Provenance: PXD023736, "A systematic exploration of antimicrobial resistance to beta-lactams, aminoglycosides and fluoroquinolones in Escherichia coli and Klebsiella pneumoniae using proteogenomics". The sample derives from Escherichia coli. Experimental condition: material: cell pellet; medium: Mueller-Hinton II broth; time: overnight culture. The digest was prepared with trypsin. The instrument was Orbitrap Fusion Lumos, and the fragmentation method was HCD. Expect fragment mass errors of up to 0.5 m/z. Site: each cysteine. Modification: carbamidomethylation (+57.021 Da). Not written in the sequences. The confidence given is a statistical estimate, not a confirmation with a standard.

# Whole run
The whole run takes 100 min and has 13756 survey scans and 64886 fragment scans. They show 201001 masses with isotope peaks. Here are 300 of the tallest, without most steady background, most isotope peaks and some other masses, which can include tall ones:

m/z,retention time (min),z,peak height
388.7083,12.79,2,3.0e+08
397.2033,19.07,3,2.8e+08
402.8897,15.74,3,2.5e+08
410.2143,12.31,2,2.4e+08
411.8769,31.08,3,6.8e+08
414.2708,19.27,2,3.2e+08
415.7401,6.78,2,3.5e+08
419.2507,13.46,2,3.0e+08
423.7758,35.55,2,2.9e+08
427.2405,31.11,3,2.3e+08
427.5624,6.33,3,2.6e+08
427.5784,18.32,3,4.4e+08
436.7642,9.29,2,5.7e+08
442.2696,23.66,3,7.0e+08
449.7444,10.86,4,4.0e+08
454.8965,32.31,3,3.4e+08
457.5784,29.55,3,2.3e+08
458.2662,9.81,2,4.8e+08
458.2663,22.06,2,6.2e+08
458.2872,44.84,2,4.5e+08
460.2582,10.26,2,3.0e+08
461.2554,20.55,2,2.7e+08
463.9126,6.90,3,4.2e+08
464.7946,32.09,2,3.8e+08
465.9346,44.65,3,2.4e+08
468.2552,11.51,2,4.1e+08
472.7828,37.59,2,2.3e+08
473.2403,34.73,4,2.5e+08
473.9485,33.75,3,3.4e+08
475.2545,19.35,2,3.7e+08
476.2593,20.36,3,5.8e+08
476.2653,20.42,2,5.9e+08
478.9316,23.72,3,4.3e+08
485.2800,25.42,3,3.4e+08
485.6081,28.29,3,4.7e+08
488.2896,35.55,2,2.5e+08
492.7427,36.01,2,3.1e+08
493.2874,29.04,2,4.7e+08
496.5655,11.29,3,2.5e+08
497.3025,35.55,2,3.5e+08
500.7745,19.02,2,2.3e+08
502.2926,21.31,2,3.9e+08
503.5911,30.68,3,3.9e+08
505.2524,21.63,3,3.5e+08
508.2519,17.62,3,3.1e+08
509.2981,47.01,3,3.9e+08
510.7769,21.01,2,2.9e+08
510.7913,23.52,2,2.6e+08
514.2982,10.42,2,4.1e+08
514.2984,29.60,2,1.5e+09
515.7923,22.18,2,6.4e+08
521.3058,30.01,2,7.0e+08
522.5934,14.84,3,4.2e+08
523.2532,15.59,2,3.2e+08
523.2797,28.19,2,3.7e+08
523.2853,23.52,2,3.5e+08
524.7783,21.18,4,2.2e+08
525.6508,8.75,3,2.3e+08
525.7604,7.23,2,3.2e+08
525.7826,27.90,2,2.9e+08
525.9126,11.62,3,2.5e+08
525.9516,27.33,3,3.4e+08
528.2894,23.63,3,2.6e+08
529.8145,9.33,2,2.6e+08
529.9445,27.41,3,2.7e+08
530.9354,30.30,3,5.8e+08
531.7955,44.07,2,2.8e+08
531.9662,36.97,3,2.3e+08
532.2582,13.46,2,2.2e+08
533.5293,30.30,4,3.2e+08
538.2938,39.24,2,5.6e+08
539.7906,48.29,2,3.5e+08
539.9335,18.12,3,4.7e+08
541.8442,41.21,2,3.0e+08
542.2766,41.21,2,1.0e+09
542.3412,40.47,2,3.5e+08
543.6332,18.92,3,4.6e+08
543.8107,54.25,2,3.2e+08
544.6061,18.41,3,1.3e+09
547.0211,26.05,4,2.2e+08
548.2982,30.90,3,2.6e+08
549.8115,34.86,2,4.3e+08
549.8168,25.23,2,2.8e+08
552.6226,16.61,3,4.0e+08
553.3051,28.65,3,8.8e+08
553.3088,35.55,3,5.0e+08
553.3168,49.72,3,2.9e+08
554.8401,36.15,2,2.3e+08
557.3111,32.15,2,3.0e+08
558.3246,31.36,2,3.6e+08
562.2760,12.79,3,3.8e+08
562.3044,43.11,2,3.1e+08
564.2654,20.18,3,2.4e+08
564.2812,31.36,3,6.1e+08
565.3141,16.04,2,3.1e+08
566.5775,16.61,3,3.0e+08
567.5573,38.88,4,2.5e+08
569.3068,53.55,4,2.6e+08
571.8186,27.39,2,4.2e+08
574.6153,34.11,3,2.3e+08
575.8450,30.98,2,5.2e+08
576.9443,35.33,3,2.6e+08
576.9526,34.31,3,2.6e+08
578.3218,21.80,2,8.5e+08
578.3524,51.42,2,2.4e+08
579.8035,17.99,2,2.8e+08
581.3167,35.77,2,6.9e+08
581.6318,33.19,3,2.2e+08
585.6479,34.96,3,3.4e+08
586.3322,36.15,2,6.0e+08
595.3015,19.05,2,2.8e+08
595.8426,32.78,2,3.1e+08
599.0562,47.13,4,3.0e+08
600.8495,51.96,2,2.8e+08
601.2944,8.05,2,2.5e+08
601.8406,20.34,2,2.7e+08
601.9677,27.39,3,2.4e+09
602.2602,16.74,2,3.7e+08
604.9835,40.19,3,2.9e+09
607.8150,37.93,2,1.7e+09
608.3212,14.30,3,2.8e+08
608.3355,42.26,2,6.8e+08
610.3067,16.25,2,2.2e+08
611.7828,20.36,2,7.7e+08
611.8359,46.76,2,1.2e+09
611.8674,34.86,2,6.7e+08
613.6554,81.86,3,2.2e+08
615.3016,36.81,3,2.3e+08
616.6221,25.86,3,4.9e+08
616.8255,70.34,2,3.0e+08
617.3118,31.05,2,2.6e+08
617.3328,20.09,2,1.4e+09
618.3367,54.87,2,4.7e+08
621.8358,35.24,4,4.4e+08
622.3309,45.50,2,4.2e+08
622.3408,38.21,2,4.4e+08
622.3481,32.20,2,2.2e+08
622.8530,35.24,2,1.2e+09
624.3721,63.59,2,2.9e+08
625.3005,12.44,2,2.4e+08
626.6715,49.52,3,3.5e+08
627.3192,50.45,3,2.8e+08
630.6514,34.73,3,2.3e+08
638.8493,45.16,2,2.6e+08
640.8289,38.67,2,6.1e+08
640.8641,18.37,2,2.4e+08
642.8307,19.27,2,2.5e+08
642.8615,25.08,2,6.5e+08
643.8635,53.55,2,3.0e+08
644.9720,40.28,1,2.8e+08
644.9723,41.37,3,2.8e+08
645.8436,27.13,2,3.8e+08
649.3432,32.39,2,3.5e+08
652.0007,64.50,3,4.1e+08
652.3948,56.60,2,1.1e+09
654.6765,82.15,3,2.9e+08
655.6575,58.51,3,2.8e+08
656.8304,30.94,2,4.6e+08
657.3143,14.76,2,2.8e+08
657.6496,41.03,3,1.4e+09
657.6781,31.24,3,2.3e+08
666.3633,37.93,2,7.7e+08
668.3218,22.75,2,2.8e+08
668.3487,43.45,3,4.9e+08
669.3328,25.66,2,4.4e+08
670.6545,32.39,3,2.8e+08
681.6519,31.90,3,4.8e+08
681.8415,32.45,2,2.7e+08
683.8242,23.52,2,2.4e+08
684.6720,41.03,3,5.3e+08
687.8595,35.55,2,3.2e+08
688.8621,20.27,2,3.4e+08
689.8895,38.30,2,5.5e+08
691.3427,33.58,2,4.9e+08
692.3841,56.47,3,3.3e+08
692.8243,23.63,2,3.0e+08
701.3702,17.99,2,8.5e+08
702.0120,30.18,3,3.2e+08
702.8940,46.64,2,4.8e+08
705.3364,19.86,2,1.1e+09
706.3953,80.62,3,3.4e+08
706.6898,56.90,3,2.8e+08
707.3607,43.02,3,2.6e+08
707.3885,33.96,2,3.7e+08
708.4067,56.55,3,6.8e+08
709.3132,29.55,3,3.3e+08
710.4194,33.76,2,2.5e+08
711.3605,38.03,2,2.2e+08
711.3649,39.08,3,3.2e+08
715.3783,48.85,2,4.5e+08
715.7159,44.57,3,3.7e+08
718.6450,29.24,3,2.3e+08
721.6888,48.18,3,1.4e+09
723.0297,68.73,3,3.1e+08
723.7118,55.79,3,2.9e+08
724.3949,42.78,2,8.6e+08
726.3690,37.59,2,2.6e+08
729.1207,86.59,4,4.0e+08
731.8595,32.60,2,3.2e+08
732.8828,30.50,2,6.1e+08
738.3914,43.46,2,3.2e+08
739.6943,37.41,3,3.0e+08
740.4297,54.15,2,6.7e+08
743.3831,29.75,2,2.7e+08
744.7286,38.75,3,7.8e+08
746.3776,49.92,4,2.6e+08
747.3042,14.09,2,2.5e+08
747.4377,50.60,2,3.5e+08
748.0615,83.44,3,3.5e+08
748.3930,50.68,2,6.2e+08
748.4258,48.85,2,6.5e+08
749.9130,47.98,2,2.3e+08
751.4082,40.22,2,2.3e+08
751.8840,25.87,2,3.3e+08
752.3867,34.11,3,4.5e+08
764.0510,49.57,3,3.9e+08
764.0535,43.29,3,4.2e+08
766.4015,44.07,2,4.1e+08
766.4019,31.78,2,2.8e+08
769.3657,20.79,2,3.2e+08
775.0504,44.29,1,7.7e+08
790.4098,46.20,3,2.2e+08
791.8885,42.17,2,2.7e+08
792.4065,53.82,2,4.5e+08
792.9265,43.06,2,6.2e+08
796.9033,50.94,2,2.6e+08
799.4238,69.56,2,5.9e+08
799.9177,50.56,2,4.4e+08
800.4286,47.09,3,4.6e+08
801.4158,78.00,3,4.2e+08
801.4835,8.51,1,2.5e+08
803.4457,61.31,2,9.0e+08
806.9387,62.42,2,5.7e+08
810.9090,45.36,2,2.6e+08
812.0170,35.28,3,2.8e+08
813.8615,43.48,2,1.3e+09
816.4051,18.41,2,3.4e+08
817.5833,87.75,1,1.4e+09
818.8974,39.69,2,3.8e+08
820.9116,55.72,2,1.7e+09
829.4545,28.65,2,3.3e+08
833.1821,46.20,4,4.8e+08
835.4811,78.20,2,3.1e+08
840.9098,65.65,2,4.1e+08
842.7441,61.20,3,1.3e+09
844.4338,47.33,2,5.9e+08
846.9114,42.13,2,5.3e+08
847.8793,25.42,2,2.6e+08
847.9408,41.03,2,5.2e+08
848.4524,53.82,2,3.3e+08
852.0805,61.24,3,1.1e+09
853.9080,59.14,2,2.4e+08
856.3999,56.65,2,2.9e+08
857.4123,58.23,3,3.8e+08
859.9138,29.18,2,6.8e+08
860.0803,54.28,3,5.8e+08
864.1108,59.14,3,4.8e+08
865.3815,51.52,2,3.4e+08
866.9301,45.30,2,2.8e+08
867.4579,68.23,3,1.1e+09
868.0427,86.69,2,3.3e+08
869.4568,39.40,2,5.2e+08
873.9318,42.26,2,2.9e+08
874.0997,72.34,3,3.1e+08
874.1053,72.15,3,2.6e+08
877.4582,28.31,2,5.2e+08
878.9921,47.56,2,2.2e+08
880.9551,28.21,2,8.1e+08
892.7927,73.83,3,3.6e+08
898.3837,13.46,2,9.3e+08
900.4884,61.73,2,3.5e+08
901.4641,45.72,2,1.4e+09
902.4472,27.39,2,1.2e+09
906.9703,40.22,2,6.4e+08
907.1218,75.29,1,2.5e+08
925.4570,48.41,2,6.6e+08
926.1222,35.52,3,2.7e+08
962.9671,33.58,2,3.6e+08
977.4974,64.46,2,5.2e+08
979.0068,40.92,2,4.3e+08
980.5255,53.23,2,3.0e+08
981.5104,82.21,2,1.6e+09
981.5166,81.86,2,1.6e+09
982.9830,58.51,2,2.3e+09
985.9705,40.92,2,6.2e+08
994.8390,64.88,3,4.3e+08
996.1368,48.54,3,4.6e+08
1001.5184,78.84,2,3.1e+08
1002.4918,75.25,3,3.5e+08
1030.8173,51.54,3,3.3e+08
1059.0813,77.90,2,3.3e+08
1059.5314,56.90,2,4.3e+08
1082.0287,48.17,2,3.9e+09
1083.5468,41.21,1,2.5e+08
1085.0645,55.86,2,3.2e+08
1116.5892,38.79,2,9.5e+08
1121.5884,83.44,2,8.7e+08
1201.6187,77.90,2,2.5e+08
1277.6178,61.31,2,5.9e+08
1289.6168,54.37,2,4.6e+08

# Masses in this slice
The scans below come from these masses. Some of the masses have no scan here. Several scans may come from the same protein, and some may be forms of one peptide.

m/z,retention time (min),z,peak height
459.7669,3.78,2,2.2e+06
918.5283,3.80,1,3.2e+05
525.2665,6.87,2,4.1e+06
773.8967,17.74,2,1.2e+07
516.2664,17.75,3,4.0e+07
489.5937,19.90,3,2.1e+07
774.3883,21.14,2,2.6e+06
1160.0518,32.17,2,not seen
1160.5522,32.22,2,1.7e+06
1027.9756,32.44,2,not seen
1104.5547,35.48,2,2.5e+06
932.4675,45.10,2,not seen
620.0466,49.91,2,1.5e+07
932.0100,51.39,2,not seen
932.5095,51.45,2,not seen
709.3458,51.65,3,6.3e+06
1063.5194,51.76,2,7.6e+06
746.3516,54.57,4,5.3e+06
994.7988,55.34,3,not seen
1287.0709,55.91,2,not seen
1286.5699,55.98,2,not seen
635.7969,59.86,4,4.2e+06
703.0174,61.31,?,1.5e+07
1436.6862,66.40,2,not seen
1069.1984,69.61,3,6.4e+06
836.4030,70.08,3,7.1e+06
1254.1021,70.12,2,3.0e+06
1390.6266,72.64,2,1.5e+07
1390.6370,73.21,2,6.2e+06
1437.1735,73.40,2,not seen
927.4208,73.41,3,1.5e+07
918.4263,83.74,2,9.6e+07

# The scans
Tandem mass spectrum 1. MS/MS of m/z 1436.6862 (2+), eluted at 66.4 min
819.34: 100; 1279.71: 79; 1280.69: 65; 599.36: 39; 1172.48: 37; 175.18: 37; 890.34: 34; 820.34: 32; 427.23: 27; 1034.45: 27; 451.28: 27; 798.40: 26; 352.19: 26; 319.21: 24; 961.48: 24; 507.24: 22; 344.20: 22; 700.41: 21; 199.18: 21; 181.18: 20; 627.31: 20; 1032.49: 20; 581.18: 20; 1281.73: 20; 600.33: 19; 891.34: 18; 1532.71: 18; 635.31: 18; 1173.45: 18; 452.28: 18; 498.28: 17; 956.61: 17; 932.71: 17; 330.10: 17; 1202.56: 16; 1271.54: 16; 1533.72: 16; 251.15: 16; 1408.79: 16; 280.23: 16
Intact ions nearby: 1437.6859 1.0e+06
Sequence: GNPTVEAEVHLEGGFVGM(ox)AAAPSGASTGSR - 90%
From: Enolase (eno, P0A6Q1)
Ion assignments: 175.18 y1, 319.21 y3, 507.24 y5, 635.31 y7, 819.34 y9, 890.34 y10, 961.48 y11, 1032.49 y12, 1202.56 y25^2, 798.40 b8, 1034.45 b10, 956.61 b19^2, 251.15 b3-18, 352.19 b4-18, 451.28 b5-18, 581.18 b6-17, 820.34 y9 M+1, 891.34 y10 M+1

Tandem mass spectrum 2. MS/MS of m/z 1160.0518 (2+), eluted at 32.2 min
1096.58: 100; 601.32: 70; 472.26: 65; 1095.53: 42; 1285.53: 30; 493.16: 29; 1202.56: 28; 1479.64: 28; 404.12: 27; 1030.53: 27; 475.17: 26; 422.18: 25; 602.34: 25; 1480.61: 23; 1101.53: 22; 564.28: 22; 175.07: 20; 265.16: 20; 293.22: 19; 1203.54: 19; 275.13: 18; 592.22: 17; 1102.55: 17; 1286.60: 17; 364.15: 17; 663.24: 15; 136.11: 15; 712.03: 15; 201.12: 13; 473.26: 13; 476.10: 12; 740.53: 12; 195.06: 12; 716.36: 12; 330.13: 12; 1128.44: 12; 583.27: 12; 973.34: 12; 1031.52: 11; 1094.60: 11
Sequence: EYEAVAIGHM(ox)TAGGTVDEPISR - 99%
From: Ribosomal large subunit pseudouridine synthase D (rluD, Q8X9F0)
Ion assignments: 175.07 y1, 472.26 y4, 601.32 y5, 716.36 y6, 973.34 y9, 1030.53 y10, 1101.53 y11, 1202.56 y12, 1095.53 y21^2, 293.22 b2, 422.18 b3, 493.16 b4, 592.22 b5, 663.24 b6, 583.27 y5-18, 275.13 b2-18, 404.12 b3-18, 475.17 b4-18, 265.16 a2, 564.28 a5, 136.11 imm Y, 473.26 y4 M+1, 602.34 y5 M+1, 1031.52 y10 M+1, 1102.55 y11 M+1, 1203.54 y12 M+1

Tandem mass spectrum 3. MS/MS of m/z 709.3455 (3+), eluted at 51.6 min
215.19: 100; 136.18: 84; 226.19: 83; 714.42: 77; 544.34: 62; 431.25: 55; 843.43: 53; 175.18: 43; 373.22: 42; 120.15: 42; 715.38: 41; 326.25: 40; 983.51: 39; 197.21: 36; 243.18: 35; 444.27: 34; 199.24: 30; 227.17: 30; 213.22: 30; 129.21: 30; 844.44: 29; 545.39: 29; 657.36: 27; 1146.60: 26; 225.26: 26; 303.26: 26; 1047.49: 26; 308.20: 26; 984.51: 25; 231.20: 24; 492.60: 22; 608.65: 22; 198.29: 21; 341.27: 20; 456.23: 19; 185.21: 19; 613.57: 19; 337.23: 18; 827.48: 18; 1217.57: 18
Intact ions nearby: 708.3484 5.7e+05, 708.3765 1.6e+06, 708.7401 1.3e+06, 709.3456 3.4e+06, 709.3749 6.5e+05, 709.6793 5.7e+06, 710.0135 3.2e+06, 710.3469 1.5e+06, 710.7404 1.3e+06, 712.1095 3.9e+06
Sequence: EITEPQFAYGM(ox)EGLLQQR - 99%
From: Glycogen synthase (glgA, P0A6V0)
Ion assignments: 175.18 y1, 303.26 y2, 431.25 y3, 544.34 y4, 657.36 y5, 714.42 y6, 843.43 y7, 1047.49 y9, 243.18 b2, 326.25 b3-18, 456.23 b4-17, 215.19 a2, 827.48 y14^2 or b7-18, 120.15 imm F, 136.18 imm Y, 545.39 y4 M+1, 715.38 y6 M+1, 844.44 y7 M+1

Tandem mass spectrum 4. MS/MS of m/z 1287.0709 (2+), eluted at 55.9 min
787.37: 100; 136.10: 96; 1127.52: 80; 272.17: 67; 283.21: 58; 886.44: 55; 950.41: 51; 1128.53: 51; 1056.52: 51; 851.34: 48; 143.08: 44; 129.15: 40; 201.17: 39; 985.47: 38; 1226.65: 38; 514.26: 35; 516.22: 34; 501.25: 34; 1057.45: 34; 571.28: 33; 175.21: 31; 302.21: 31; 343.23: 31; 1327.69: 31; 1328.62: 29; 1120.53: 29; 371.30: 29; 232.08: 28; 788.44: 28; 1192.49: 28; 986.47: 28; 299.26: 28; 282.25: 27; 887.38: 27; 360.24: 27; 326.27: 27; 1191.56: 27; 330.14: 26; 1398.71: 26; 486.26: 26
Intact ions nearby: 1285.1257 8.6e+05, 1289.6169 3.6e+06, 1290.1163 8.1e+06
Sequence: AAEVDDADYCATVAAVVSEQM(ox)QGR picked at isotope +1 - 99%
From: Anaerobic ribonucleoside-triphosphate reductase (nrdD, P28903)
Ion assignments: 175.21 y1, 232.08 y2, 360.24 y3, 851.34 y7, 1120.53 y10, 1191.56 y11, 143.08 b2, 272.17 b3, 371.30 b4, 486.26 b5, 787.37 b8, 343.23 a4 or y3-17, 950.41 b9 or y8, 136.10 imm Y, 788.44 b8 M+1

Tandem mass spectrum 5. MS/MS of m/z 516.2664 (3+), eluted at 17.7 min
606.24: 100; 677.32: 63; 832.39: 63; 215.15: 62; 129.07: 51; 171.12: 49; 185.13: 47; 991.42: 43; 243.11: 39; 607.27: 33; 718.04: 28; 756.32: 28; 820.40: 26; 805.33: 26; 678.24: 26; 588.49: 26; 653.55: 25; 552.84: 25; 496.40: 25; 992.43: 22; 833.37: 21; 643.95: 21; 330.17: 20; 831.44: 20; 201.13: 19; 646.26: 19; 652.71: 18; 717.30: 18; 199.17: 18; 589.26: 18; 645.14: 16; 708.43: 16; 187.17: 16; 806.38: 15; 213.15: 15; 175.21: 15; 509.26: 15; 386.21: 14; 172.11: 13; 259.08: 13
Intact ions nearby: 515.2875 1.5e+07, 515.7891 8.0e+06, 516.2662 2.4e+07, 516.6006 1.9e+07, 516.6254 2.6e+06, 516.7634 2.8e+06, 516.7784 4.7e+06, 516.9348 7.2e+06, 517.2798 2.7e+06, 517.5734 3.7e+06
Sequence: IEEALGEKAPYNGR - 99%
From: Enolase (eno, P0A6Q1)
Ion assignments: 175.21 y1, 509.26 y4, 606.24 y5, 677.32 y6, 805.33 y7, 991.42 y9, 496.40 y9^2, 552.84 y10^2, 588.49 y11^2, 652.71 y12^2, 717.30 y13^2, 243.11 b2, 643.95 y12-18^2, 708.43 y13-18^2, 215.15 a2, 607.27 y5 M+1, 678.24 y6 M+1, 806.38 y7 M+1, 992.43 y9 M+1

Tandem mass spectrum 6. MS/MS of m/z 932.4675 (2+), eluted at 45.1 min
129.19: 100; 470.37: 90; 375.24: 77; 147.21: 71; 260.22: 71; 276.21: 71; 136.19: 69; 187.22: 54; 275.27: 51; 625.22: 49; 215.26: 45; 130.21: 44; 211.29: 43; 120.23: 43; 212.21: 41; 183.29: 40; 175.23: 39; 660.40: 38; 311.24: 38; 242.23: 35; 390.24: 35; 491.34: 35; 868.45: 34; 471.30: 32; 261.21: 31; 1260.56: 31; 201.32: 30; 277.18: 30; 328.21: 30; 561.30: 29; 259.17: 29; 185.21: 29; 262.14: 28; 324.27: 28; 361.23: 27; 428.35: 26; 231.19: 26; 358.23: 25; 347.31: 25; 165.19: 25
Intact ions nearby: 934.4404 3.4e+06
Sequence: M(ox)QVLHVCSEM(ox)FPLLK - 90%
From: Glycogen synthase (glgA, P0A6V0)
Ion assignments: 147.21 y1, 260.22 y2, 470.37 y4, 276.21 b2, 375.24 b3, 625.22 b5, 129.19 y1-18, 242.23 y2-18, 259.17 b2-17, 358.23 b3-17, 347.31 a3, 471.30 y4 M+1

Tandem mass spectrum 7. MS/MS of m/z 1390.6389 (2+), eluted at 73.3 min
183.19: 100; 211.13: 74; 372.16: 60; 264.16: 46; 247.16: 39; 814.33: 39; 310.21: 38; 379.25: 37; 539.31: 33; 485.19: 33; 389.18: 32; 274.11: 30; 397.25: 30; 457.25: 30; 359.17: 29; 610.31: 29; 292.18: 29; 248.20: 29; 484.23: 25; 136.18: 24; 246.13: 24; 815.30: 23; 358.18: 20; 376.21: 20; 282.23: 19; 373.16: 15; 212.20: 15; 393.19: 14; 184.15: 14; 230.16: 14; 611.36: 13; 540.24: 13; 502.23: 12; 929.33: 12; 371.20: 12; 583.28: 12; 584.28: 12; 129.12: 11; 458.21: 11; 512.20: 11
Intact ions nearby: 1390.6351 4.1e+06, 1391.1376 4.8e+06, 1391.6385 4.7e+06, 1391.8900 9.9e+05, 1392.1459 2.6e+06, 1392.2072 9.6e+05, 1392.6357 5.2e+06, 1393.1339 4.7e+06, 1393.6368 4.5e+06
Sequence: QYPIVSIEDGLDESDW(kyn)DGFAYQTK - 35%
From: Enolase (eno, P0A6Q1), if the peptide is right
Ion assignments: 248.20 y2, 376.21 y3, 539.31 y4, 610.31 y5, 814.33 y7, 929.33 y8, 292.18 b2, 389.18 b3, 502.23 b4, 129.12 y1-18, 230.16 y2-18, 358.18 y3-18, 359.17 y3-17, 274.11 b2-18, 371.20 b3-18, 372.16 b3-17, 484.23 b4-18, 485.19 b4-17, 583.28 b5-18, 264.16 a2, 136.18 imm Y, 373.16 b3-17 M+1, 540.24 y4 M+1, 611.36 y5 M+1, 815.30 y7 M+1

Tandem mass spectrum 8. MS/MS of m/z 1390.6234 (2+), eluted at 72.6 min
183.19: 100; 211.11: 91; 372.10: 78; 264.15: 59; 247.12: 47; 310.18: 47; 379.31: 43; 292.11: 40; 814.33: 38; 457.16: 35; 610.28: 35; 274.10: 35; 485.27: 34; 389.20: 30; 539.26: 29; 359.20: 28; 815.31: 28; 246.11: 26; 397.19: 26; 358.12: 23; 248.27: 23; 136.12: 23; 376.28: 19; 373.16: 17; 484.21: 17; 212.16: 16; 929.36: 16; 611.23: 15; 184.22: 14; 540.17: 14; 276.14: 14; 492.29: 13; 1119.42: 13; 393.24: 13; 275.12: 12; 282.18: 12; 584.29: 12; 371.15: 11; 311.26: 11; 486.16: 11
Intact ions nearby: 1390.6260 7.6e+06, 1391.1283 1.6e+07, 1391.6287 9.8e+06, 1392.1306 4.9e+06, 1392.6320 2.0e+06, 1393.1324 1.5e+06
Sequence: QYPIVSIEDGLDESDW(kyn)DGFAYQTK - 40%
From: Enolase (eno, P0A6Q1), if the peptide is right
Ion assignments: 376.28 y3, 539.26 y4, 610.28 y5, 814.33 y7, 929.36 y8, 1119.42 y9, 292.11 b2, 389.20 b3, 358.12 y3-18, 359.20 y3-17, 274.10 b2-18, 371.15 b3-18, 372.10 b3-17, 484.21 b4-18, 485.27 b4-17, 584.29 b5-17, 264.15 a2, 136.12 imm Y, 373.16 b3-17 M+1, 486.16 b4-17 M+1, 540.17 y4 M+1, 611.23 y5 M+1

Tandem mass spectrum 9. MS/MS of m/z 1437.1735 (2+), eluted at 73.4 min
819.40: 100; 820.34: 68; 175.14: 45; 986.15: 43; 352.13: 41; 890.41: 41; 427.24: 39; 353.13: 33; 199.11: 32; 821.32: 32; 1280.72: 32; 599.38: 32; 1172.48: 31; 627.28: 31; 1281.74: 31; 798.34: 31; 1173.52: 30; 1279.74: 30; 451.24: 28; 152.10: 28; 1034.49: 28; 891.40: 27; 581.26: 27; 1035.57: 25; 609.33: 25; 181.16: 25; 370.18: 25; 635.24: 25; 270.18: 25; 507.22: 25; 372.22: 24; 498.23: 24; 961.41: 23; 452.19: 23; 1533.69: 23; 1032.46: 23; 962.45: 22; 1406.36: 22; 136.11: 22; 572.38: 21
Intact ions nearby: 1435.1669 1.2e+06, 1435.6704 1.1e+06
Sequence: GNPTVEAEVHLEGGFVGM(ox)AAAPSGASTGSR picked at isotope +1 - 45% / GN(deam)PTVEAEVHLEGGFVGM(ox)AAAPSGASTGSR - 20%
From: Enolase (eno, P0A6Q1), if the peptide is right
Ion assignments, taking the likeliest candidate: 175.14 y1, 507.22 y5, 635.24 y7, 819.40 y9, 890.41 y10, 961.41 y11, 1032.46 y12, 370.18 b4, 798.34 b8, 1034.49 b10, 352.13 b4-18, 451.24 b5-18, 581.26 b6-17, 820.34 y9 M+1, 891.40 y10 M+1

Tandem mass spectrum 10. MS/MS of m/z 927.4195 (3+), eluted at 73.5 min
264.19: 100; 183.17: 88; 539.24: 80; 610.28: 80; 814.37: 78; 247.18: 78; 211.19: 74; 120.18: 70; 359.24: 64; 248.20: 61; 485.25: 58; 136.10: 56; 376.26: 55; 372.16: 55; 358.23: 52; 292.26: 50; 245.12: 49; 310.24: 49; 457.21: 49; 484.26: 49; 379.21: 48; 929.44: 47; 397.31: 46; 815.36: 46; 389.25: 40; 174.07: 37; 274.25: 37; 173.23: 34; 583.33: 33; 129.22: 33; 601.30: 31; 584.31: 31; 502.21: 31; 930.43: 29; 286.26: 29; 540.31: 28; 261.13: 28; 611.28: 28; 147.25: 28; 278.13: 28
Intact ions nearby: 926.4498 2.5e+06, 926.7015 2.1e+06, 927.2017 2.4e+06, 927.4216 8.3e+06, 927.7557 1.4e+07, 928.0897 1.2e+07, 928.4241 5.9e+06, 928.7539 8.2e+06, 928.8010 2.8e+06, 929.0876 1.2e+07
Sequence: QYPIVSIEDGLDESDW(kyn)DGFAYQTK - 75%
From: Enolase (eno, P0A6Q1), if the peptide is right
Ion assignments: 147.25 y1, 376.26 y3, 539.24 y4, 610.28 y5, 814.37 y7, 929.44 y8, 292.26 b2, 389.25 b3, 502.21 b4, 601.30 b5, 129.22 y1-18, 264.19 a2, 120.18 imm F, 136.10 imm Y, 540.31 y4 M+1, 611.28 y5 M+1, 815.36 y7 M+1

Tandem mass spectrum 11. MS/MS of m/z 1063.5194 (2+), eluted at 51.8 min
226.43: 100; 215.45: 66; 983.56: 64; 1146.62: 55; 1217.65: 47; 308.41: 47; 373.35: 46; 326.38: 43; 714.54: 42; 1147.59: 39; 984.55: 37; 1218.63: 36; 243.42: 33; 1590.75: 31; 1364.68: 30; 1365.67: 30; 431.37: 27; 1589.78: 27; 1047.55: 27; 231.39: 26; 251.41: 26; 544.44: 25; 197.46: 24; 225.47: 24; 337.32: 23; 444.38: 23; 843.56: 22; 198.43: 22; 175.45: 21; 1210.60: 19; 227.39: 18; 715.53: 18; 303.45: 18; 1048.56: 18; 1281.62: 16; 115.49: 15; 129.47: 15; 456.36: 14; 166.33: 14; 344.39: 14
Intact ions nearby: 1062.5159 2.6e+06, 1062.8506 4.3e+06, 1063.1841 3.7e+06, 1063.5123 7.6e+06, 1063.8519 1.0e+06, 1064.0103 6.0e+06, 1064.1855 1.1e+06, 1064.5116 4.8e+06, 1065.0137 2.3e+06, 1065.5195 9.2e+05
The same neutral mass as scan 3, at another charge and at about the same time. Recurring here: scan 3's b2, y2, y3, y4, y6, y7 and y9.
Sequence: EITEPQFAYGM(ox)EGLLQQR - 99%
From: Glycogen synthase (glgA, P0A6V0)
Ion assignments: 303.45 y2, 431.37 y3, 544.44 y4, 714.54 y6, 843.56 y7, 1047.55 y9, 1210.60 y10, 1281.62 y11, 243.42 b2, 344.39 b3, 326.38 b3-18, 715.53 y6 M+1, 1048.56 y9 M+1

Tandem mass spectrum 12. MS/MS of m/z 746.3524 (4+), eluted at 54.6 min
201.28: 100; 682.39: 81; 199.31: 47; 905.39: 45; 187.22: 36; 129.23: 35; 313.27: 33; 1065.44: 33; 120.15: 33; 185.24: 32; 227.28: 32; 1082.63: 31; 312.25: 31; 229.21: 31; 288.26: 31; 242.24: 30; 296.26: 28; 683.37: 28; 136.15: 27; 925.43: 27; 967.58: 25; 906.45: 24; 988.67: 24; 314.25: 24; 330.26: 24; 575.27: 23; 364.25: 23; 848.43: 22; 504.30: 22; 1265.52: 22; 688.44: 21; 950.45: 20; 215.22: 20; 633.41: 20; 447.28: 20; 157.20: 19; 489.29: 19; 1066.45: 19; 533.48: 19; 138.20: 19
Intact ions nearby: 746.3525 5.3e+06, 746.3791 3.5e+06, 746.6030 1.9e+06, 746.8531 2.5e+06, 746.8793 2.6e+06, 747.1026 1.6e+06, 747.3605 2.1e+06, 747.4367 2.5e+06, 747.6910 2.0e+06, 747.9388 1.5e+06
Sequence: DITLAM(ox)DCAASEFYKDGKYVLAGEGNK - 90%
From: Enolase (eno, P0A6Q1)
Ion assignments: 447.28 y4, 504.30 y5, 575.27 y6, 288.26 y6^2, 688.44 y7, 950.45 y9, 988.67 y18^2, 229.21 b2, 330.26 b3, 129.23 y1-18, 312.25 b3-18, 201.28 a2, 633.41 a6, 120.15 imm F, 136.15 imm Y

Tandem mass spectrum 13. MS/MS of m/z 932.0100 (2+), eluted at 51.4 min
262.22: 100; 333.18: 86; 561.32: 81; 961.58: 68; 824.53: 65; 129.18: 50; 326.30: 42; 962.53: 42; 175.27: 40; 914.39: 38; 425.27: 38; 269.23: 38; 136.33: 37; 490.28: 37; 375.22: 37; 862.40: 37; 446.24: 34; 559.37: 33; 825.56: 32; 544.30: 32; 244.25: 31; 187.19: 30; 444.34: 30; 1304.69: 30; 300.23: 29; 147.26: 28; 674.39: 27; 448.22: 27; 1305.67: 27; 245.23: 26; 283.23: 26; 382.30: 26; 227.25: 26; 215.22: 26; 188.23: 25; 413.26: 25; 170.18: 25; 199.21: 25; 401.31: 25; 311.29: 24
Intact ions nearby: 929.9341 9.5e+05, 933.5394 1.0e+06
Sequence: M(ox)NAIIIDDHPLAIAAIR - 90%
From: DNA-binding transcriptional activator EvgA (evgA, P0ACZ6)
Ion assignments: 175.27 y1, 824.53 y8, 961.58 y9, 1304.69 y12, 262.22 b2, 333.18 b3, 446.24 b4, 559.37 b5, 413.26 y4-17, 825.56 y8 M+1, 962.53 y9 M+1, 1305.67 y12 M+1

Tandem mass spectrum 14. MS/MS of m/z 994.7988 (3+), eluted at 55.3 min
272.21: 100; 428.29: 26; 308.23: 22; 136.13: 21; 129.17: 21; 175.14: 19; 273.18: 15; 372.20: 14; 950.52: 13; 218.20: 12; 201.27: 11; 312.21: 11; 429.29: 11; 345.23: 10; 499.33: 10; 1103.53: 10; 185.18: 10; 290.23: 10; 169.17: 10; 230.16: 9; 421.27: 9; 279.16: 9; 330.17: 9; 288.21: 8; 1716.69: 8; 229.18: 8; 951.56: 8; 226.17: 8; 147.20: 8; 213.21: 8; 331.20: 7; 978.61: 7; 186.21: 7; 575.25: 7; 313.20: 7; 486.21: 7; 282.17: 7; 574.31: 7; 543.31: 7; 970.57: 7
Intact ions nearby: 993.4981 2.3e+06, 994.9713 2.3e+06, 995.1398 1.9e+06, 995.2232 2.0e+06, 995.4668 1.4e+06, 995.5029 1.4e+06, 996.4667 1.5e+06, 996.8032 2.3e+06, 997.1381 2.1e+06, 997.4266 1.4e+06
Same neutral mass as scan 12, in a different charge state. Recurring here: that scan's b2, b3, y6, y6^2 and y9.
Sequence: DITLAM(ox)DCAASEFYKDGKYVLAGEGNK - 60%
From: Enolase (eno, P0A6Q1), if the peptide is right
Ion assignments: 147.20 y1, 575.25 y6, 288.21 y6^2, 950.52 y9, 229.18 b2, 330.17 b3, 129.17 y1-18, 312.21 b3-18, 201.27 a2, 136.13 imm Y, 951.56 y9 M+1

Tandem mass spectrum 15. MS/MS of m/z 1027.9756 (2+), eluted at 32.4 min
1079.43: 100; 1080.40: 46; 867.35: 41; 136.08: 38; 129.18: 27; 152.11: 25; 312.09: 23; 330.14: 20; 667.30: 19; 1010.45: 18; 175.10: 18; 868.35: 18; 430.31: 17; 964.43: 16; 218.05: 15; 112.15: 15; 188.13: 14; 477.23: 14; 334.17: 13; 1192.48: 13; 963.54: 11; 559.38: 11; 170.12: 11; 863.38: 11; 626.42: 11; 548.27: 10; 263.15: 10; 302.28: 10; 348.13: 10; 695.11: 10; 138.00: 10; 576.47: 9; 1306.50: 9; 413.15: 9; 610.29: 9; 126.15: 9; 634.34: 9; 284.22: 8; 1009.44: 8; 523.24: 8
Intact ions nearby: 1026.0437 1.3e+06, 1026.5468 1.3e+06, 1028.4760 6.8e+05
Sequence: KTAEEW(kyn)NIPDAEGYANSR - 90%
From: Anaerobic ribonucleoside-triphosphate reductase (nrdD, P28903)
Ion assignments: 175.10 y1, 610.29 y5, 667.30 y6, 867.35 y8, 1079.43 y10, 1192.48 y11, 1306.50 y12, 430.31 b4, 559.38 b5, 863.38 b7, 284.22 b3-17, 413.15 b4-17, 136.08 imm Y, 868.35 y8 M+1, 1080.40 y10 M+1

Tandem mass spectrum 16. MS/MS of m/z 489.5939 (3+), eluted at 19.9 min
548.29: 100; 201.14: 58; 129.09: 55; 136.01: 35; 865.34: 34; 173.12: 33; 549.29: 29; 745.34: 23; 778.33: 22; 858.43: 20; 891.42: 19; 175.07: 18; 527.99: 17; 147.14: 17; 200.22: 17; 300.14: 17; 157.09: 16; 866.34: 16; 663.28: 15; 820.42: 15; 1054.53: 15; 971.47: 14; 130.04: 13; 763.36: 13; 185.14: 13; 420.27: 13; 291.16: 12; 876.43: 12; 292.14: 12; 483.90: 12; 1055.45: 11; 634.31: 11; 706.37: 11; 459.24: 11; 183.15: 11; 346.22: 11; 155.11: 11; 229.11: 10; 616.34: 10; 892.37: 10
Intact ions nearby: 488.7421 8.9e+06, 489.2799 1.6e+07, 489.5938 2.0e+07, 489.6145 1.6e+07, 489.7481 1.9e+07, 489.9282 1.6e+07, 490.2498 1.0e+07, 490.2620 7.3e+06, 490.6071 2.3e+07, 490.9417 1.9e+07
Sequence: unassigned

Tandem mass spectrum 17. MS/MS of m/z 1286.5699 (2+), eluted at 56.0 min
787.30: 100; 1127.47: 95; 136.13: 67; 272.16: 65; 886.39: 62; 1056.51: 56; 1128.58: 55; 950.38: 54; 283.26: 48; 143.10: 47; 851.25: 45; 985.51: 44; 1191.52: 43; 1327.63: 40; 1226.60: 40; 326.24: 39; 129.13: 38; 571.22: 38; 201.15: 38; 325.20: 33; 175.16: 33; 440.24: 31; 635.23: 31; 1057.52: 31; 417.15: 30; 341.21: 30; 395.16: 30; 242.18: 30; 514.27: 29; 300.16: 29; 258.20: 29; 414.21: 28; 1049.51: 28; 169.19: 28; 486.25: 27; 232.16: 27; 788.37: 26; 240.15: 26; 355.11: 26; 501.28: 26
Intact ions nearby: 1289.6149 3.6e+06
Sequence: AAEVDDADYCATVAAVVSEQM(ox)QGR - 90%
From: Anaerobic ribonucleoside-triphosphate reductase (nrdD, P28903)
Ion assignments: 175.16 y1, 232.16 y2, 635.23 y5, 851.25 y7, 1049.51 y9, 1191.52 y11, 143.10 b2, 272.16 b3, 486.25 b5, 787.30 b8, 950.38 b9 or y8, 136.13 imm Y, 788.37 b8 M+1

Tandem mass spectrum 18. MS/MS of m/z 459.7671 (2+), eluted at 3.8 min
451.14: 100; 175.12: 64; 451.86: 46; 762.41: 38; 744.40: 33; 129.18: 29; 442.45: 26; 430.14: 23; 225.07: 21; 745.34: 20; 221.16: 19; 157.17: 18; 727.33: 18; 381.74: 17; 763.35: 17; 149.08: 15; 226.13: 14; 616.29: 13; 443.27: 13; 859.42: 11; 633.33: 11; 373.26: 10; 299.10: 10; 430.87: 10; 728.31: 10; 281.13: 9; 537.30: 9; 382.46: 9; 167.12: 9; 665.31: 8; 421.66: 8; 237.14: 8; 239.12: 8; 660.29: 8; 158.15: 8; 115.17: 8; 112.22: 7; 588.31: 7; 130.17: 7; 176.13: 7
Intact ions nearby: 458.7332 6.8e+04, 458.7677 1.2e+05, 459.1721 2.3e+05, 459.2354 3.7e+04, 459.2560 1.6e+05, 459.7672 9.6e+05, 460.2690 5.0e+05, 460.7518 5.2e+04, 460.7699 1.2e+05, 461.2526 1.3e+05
Sequence: RPQFSKR - 99%
From: Small ribosomal subunit protein uS9 (rpsI, P0A7X5)
Ion assignments: 175.12 y1, 537.30 y4, 665.31 y5, 762.41 y6, 381.74 y6^2, 616.29 b5, 744.40 b6, 157.17 y1-18, 237.14 b2-17, 727.33 b6-17, 129.18 a1, 588.31 a5, 451.14 prec-18^2, 728.31 b6-17 M+1, 763.35 y6 M+1

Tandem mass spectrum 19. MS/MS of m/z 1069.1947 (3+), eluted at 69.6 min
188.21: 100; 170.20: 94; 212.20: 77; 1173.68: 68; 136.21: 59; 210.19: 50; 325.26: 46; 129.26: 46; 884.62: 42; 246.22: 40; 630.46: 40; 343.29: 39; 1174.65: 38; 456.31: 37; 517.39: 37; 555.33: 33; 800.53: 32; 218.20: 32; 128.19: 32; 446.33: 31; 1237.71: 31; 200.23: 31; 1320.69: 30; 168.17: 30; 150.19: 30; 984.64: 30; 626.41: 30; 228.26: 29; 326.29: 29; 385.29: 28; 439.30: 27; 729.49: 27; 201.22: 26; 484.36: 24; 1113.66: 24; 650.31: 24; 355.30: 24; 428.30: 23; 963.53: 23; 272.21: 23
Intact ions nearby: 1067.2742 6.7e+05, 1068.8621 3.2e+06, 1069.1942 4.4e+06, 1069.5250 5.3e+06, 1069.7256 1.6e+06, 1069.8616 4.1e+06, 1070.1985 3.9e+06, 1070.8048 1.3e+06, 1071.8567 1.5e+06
Sequence: AKGM(ox)NTAVGDEGGYAPNLGSN(deam)AEALAVIAEAVK - 45% / AKGM(ox)NTAVGDEGGYAPN(deam)LGSNAEALAVIAEAVK - 30%
From: Enolase (eno, P0A6Q1), if the peptide is right
Ion assignments, taking the likeliest candidate: 246.22 y2, 446.33 y4, 517.39 y5, 630.46 y6, 729.49 y7, 800.53 y8, 984.64 y10, 1113.66 y11, 650.31 y13^2, 884.62 y18^2, 200.23 b2, 228.26 y2-18, 428.30 y4-18, 129.26 b3^2 or y1-18, 136.21 imm Y

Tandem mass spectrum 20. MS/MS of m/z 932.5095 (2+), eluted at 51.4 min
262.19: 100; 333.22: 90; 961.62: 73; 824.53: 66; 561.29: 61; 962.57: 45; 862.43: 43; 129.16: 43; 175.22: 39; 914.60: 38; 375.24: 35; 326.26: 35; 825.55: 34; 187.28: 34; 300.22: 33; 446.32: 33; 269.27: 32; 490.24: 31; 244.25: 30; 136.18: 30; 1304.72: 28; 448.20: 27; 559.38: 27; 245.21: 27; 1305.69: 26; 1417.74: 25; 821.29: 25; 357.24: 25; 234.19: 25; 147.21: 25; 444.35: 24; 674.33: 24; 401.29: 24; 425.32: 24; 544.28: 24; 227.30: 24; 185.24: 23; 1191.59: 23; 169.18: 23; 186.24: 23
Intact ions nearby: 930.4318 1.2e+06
Sequence: M(ox)NAIIIDDHPLAIAAIR picked at isotope +1 - 99%
From: DNA-binding transcriptional activator EvgA (evgA, P0ACZ6)
Ion assignments: 175.22 y1, 824.53 y8, 961.62 y9, 1191.59 y11, 1304.72 y12, 1417.74 y13, 262.19 b2, 333.22 b3, 446.32 b4, 559.38 b5, 244.25 b2-18, 234.19 a2, 825.55 y8 M+1, 962.57 y9 M+1, 1305.69 y12 M+1

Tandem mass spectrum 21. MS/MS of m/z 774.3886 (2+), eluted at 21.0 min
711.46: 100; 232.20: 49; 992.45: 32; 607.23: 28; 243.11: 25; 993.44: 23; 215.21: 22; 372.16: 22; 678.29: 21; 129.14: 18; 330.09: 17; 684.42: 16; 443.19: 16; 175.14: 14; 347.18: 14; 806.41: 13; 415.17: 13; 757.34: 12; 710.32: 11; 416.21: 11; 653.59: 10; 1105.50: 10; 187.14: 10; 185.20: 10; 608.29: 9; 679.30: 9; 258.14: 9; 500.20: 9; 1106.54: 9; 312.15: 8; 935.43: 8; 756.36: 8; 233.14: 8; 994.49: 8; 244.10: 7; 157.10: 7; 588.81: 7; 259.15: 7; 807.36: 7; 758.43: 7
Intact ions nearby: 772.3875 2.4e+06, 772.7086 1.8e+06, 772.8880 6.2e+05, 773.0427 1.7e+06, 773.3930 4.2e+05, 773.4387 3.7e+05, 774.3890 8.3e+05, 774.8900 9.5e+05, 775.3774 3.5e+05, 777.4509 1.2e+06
Against scan 5, this peptide measures about 0.99 Da heavier. Shared peaks include scan 5's b2, y1 and y11^2.
Sequence: IEEALGEKAPYN(deam)GR - 98%
From: Enolase (eno, P0A6Q1)
Ion assignments: 175.14 y1, 232.20 y2, 347.18 y3, 607.23 y5, 678.29 y6, 806.41 y7, 935.43 y8, 992.45 y9, 1105.50 y10, 588.81 y11^2, 653.59 y12^2, 243.11 b2, 372.16 b3, 443.19 b4, 157.10 y1-18, 330.09 y3-17, 215.21 a2, 415.17 a4, 608.29 y5 M+1, 679.30 y6 M+1, 807.36 y7 M+1, 993.44 y9 M+1, 1106.54 y10 M+1

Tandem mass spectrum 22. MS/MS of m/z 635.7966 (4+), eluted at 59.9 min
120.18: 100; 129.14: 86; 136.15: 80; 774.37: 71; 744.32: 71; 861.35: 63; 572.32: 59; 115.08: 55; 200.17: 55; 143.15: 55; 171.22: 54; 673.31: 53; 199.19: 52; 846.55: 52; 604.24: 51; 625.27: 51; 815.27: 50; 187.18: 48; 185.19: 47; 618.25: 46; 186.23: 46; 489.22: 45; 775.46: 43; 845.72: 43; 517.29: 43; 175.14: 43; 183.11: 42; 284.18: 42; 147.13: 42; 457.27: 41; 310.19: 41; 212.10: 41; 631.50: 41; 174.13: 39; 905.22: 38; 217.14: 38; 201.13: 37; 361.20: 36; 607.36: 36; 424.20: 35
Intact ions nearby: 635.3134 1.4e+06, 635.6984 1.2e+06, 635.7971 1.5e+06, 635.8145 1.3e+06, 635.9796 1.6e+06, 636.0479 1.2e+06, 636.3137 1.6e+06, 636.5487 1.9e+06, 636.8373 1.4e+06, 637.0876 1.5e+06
Sequence: AAGYELGKDITLAM(ox)DCAASEFYK - 90%
From: Enolase (eno, P0A6Q1)
Ion assignments: 147.13 y1, 310.19 y2, 457.27 y3, 673.31 y5, 744.32 y6, 815.27 y7, 143.15 b2, 200.17 b3, 129.14 y1-18, 115.08 a2, 631.50 prec-18^4, 120.18 imm F, 136.15 imm Y

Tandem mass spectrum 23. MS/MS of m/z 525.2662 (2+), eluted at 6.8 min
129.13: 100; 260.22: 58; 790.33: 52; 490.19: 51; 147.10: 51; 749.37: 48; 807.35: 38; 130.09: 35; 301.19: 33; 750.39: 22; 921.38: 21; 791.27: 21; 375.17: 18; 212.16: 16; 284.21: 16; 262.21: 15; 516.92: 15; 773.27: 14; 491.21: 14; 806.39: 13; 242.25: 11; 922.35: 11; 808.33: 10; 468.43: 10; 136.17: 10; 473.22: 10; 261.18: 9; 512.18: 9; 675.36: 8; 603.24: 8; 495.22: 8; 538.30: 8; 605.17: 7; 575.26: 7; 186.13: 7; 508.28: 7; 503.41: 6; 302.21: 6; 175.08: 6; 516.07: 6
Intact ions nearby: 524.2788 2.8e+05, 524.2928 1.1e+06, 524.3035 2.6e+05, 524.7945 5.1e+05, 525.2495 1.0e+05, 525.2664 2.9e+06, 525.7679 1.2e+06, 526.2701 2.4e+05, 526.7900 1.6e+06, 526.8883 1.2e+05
Sequence: KGDPNYDIK - 99%
From: Anaerobic ribonucleoside-triphosphate reductase (nrdD, P28903)
Ion assignments: 147.10 y1, 260.22 y2, 375.17 y3, 538.30 y4, 749.37 y6, 921.38 y8, 186.13 b2, 301.19 b3, 512.18 b5, 675.36 b6, 790.33 b7, 129.13 y1-18, 242.25 y2-18, 284.21 b3-17, 495.22 b5-17, 773.27 b7-17, 136.17 imm Y, 750.39 y6 M+1, 791.27 b7 M+1, 922.35 y8 M+1

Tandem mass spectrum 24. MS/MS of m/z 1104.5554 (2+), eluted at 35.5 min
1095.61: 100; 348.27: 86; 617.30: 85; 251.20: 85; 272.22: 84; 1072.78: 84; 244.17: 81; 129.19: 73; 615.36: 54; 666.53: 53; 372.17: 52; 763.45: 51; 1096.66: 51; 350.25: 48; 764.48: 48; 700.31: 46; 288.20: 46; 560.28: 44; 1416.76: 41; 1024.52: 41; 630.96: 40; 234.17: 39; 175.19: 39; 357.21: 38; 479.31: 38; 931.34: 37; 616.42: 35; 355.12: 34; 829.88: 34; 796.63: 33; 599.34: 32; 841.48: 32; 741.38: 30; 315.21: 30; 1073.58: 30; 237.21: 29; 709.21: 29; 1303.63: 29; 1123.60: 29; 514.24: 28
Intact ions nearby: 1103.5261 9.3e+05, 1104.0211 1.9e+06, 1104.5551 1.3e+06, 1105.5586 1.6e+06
Sequence: DQAGIDKIM(ox)IDLDGTENKSK picked at isotope +1 - 90%
From: Enolase (eno, P0A6Q1)
Ion assignments: 234.17 y2, 763.45 y7, 244.17 b2, 315.21 b3, 372.17 b4, 841.48 b8, 129.19 y1-18, 355.12 b4-17

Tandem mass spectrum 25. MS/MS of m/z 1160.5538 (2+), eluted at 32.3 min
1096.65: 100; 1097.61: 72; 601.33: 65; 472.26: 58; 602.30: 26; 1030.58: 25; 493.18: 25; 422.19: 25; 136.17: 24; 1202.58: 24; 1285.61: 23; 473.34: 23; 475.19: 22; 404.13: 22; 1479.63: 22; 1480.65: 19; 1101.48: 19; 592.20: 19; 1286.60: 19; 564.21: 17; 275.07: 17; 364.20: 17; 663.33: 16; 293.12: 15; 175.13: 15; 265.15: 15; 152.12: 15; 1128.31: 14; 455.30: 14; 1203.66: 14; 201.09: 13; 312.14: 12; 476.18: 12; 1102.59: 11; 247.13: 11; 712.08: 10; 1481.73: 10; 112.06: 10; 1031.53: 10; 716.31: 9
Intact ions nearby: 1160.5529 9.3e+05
Sequence: EYEAVAIGHM(ox)TAGGTVDEPISR picked at isotope +1 - 99%
From: Ribosomal large subunit pseudouridine synthase D (rluD, Q8X9F0)
Ion assignments: 175.13 y1, 472.26 y4, 601.33 y5, 716.31 y6, 1030.58 y10, 1101.48 y11, 1202.58 y12, 293.12 b2, 422.19 b3, 493.18 b4, 592.20 b5, 663.33 b6, 455.30 y4-17, 275.07 b2-18, 404.13 b3-18, 475.19 b4-18, 265.15 a2, 564.21 a5, 136.17 imm Y, 473.34 y4 M+1, 602.30 y5 M+1, 1031.53 y10 M+1, 1102.59 y11 M+1, 1203.66 y12 M+1

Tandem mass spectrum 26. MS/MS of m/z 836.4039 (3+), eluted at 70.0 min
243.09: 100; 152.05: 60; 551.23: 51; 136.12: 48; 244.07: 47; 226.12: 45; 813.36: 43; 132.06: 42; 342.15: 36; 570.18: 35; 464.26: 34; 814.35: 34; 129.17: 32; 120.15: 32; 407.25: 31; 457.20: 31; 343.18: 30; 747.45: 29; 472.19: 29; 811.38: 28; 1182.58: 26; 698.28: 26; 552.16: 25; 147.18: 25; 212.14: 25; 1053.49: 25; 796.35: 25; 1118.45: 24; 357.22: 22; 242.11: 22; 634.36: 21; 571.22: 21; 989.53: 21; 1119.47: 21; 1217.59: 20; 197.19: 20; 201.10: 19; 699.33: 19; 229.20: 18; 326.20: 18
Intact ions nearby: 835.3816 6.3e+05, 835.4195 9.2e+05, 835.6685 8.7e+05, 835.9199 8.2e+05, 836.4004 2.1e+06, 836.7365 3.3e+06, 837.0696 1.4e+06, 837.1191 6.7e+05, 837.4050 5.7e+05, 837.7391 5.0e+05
Sequence: NQVDINEIQTAVENQLM(ox)SGPYK - 99%
From: Anaerobic ribonucleoside-triphosphate reductase (nrdD, P28903)
Ion assignments: 147.18 y1, 407.25 y3, 464.26 y4, 551.23 y5, 698.28 y6, 811.38 y7, 1053.49 y9, 1182.58 y10, 243.09 b2, 342.15 b3, 457.20 b4, 229.20 b4^2, 570.18 b5, 813.36 b7, 129.17 y1-18, 796.35 b7-17, 136.12 imm Y

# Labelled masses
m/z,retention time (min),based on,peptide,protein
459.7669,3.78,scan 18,RPQFSKR,rpsI
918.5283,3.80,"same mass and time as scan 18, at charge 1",RPQFSKR,rpsI
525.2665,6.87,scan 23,KGDPNYDIK,nrdD
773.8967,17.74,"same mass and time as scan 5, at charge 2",IEEALGEKAPYNGR,eno
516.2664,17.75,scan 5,IEEALGEKAPYNGR,eno
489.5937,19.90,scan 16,unassigned,-
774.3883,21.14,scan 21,IEEALGEKAPYN(deam)GR,eno
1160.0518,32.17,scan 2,EYEAVAIGHM(ox)TAGGTVDEPISR,rluD
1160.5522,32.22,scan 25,EYEAVAIGHM(ox)TAGGTVDEPISR picked at isotope +1,rluD
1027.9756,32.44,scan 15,KTAEEW(kyn)NIPDAEGYANSR,nrdD
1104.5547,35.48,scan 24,DQAGIDKIM(ox)IDLDGTENKSK picked at isotope +1,eno
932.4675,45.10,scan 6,M(ox)QVLHVCSEM(ox)FPLLK,glgA
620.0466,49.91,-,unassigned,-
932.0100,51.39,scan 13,M(ox)NAIIIDDHPLAIAAIR,evgA
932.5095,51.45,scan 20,M(ox)NAIIIDDHPLAIAAIR picked at isotope +1,evgA
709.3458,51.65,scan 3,EITEPQFAYGM(ox)EGLLQQR,glgA
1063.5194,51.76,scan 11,EITEPQFAYGM(ox)EGLLQQR,glgA
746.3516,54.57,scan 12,DITLAM(ox)DCAASEFYKDGKYVLAGEGNK,eno
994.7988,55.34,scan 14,DITLAM(ox)DCAASEFYKDGKYVLAGEGNK (uncertain),"eno, if the peptide is right"
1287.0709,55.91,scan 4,AAEVDDADYCATVAAVVSEQM(ox)QGR picked at isotope +1,nrdD
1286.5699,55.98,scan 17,AAEVDDADYCATVAAVVSEQM(ox)QGR,nrdD
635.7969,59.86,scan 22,AAGYELGKDITLAM(ox)DCAASEFYK,eno
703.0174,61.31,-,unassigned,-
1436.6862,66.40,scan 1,GNPTVEAEVHLEGGFVGM(ox)AAAPSGASTGSR,eno
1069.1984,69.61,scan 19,AKGM(ox)NTAVGDEGGYAPNLGSN(deam)AEALAVIAEAVK (only a guess),"eno, if the peptide is right"
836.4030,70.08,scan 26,NQVDINEIQTAVENQLM(ox)SGPYK,nrdD
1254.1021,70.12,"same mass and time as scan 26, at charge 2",NQVDINEIQTAVENQLM(ox)SGPYK,nrdD
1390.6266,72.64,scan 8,QYPIVSIEDGLDESDW(kyn)DGFAYQTK (only a guess),"eno, if the peptide is right"
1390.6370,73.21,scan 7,QYPIVSIEDGLDESDW(kyn)DGFAYQTK (only a guess),"eno, if the peptide is right"
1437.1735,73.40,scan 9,GNPTVEAEVHLEGGFVGM(ox)AAAPSGASTGSR picked at isotope +1 (only a guess),"eno, if the peptide is right"
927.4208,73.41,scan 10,QYPIVSIEDGLDESDW(kyn)DGFAYQTK (uncertain),"eno, if the peptide is right"
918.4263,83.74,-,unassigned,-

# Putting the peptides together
- Scans 1, 5, 12, 21, 22 and 24: 5 peptides of Enolase (eno, P0A6Q1). These scans cover residues 17-46, 86-105, 232-266 and 412-425 of its 432 residues. Scans 7, 8, 9, 10, 14 and 19 may belong here too.
- Scans 3, 6 and 11: 2 peptides of Glycogen synthase (glgA, P0A6V0). These scans cover residues 1-15 and 218-235 of its 477 residues.
- Scans 4, 15, 17, 23 and 26: 4 peptides of Anaerobic ribonucleoside-triphosphate reductase (nrdD, P28903). These scans cover residues 30-75, 245-262 and 342-350 of its 712 residues.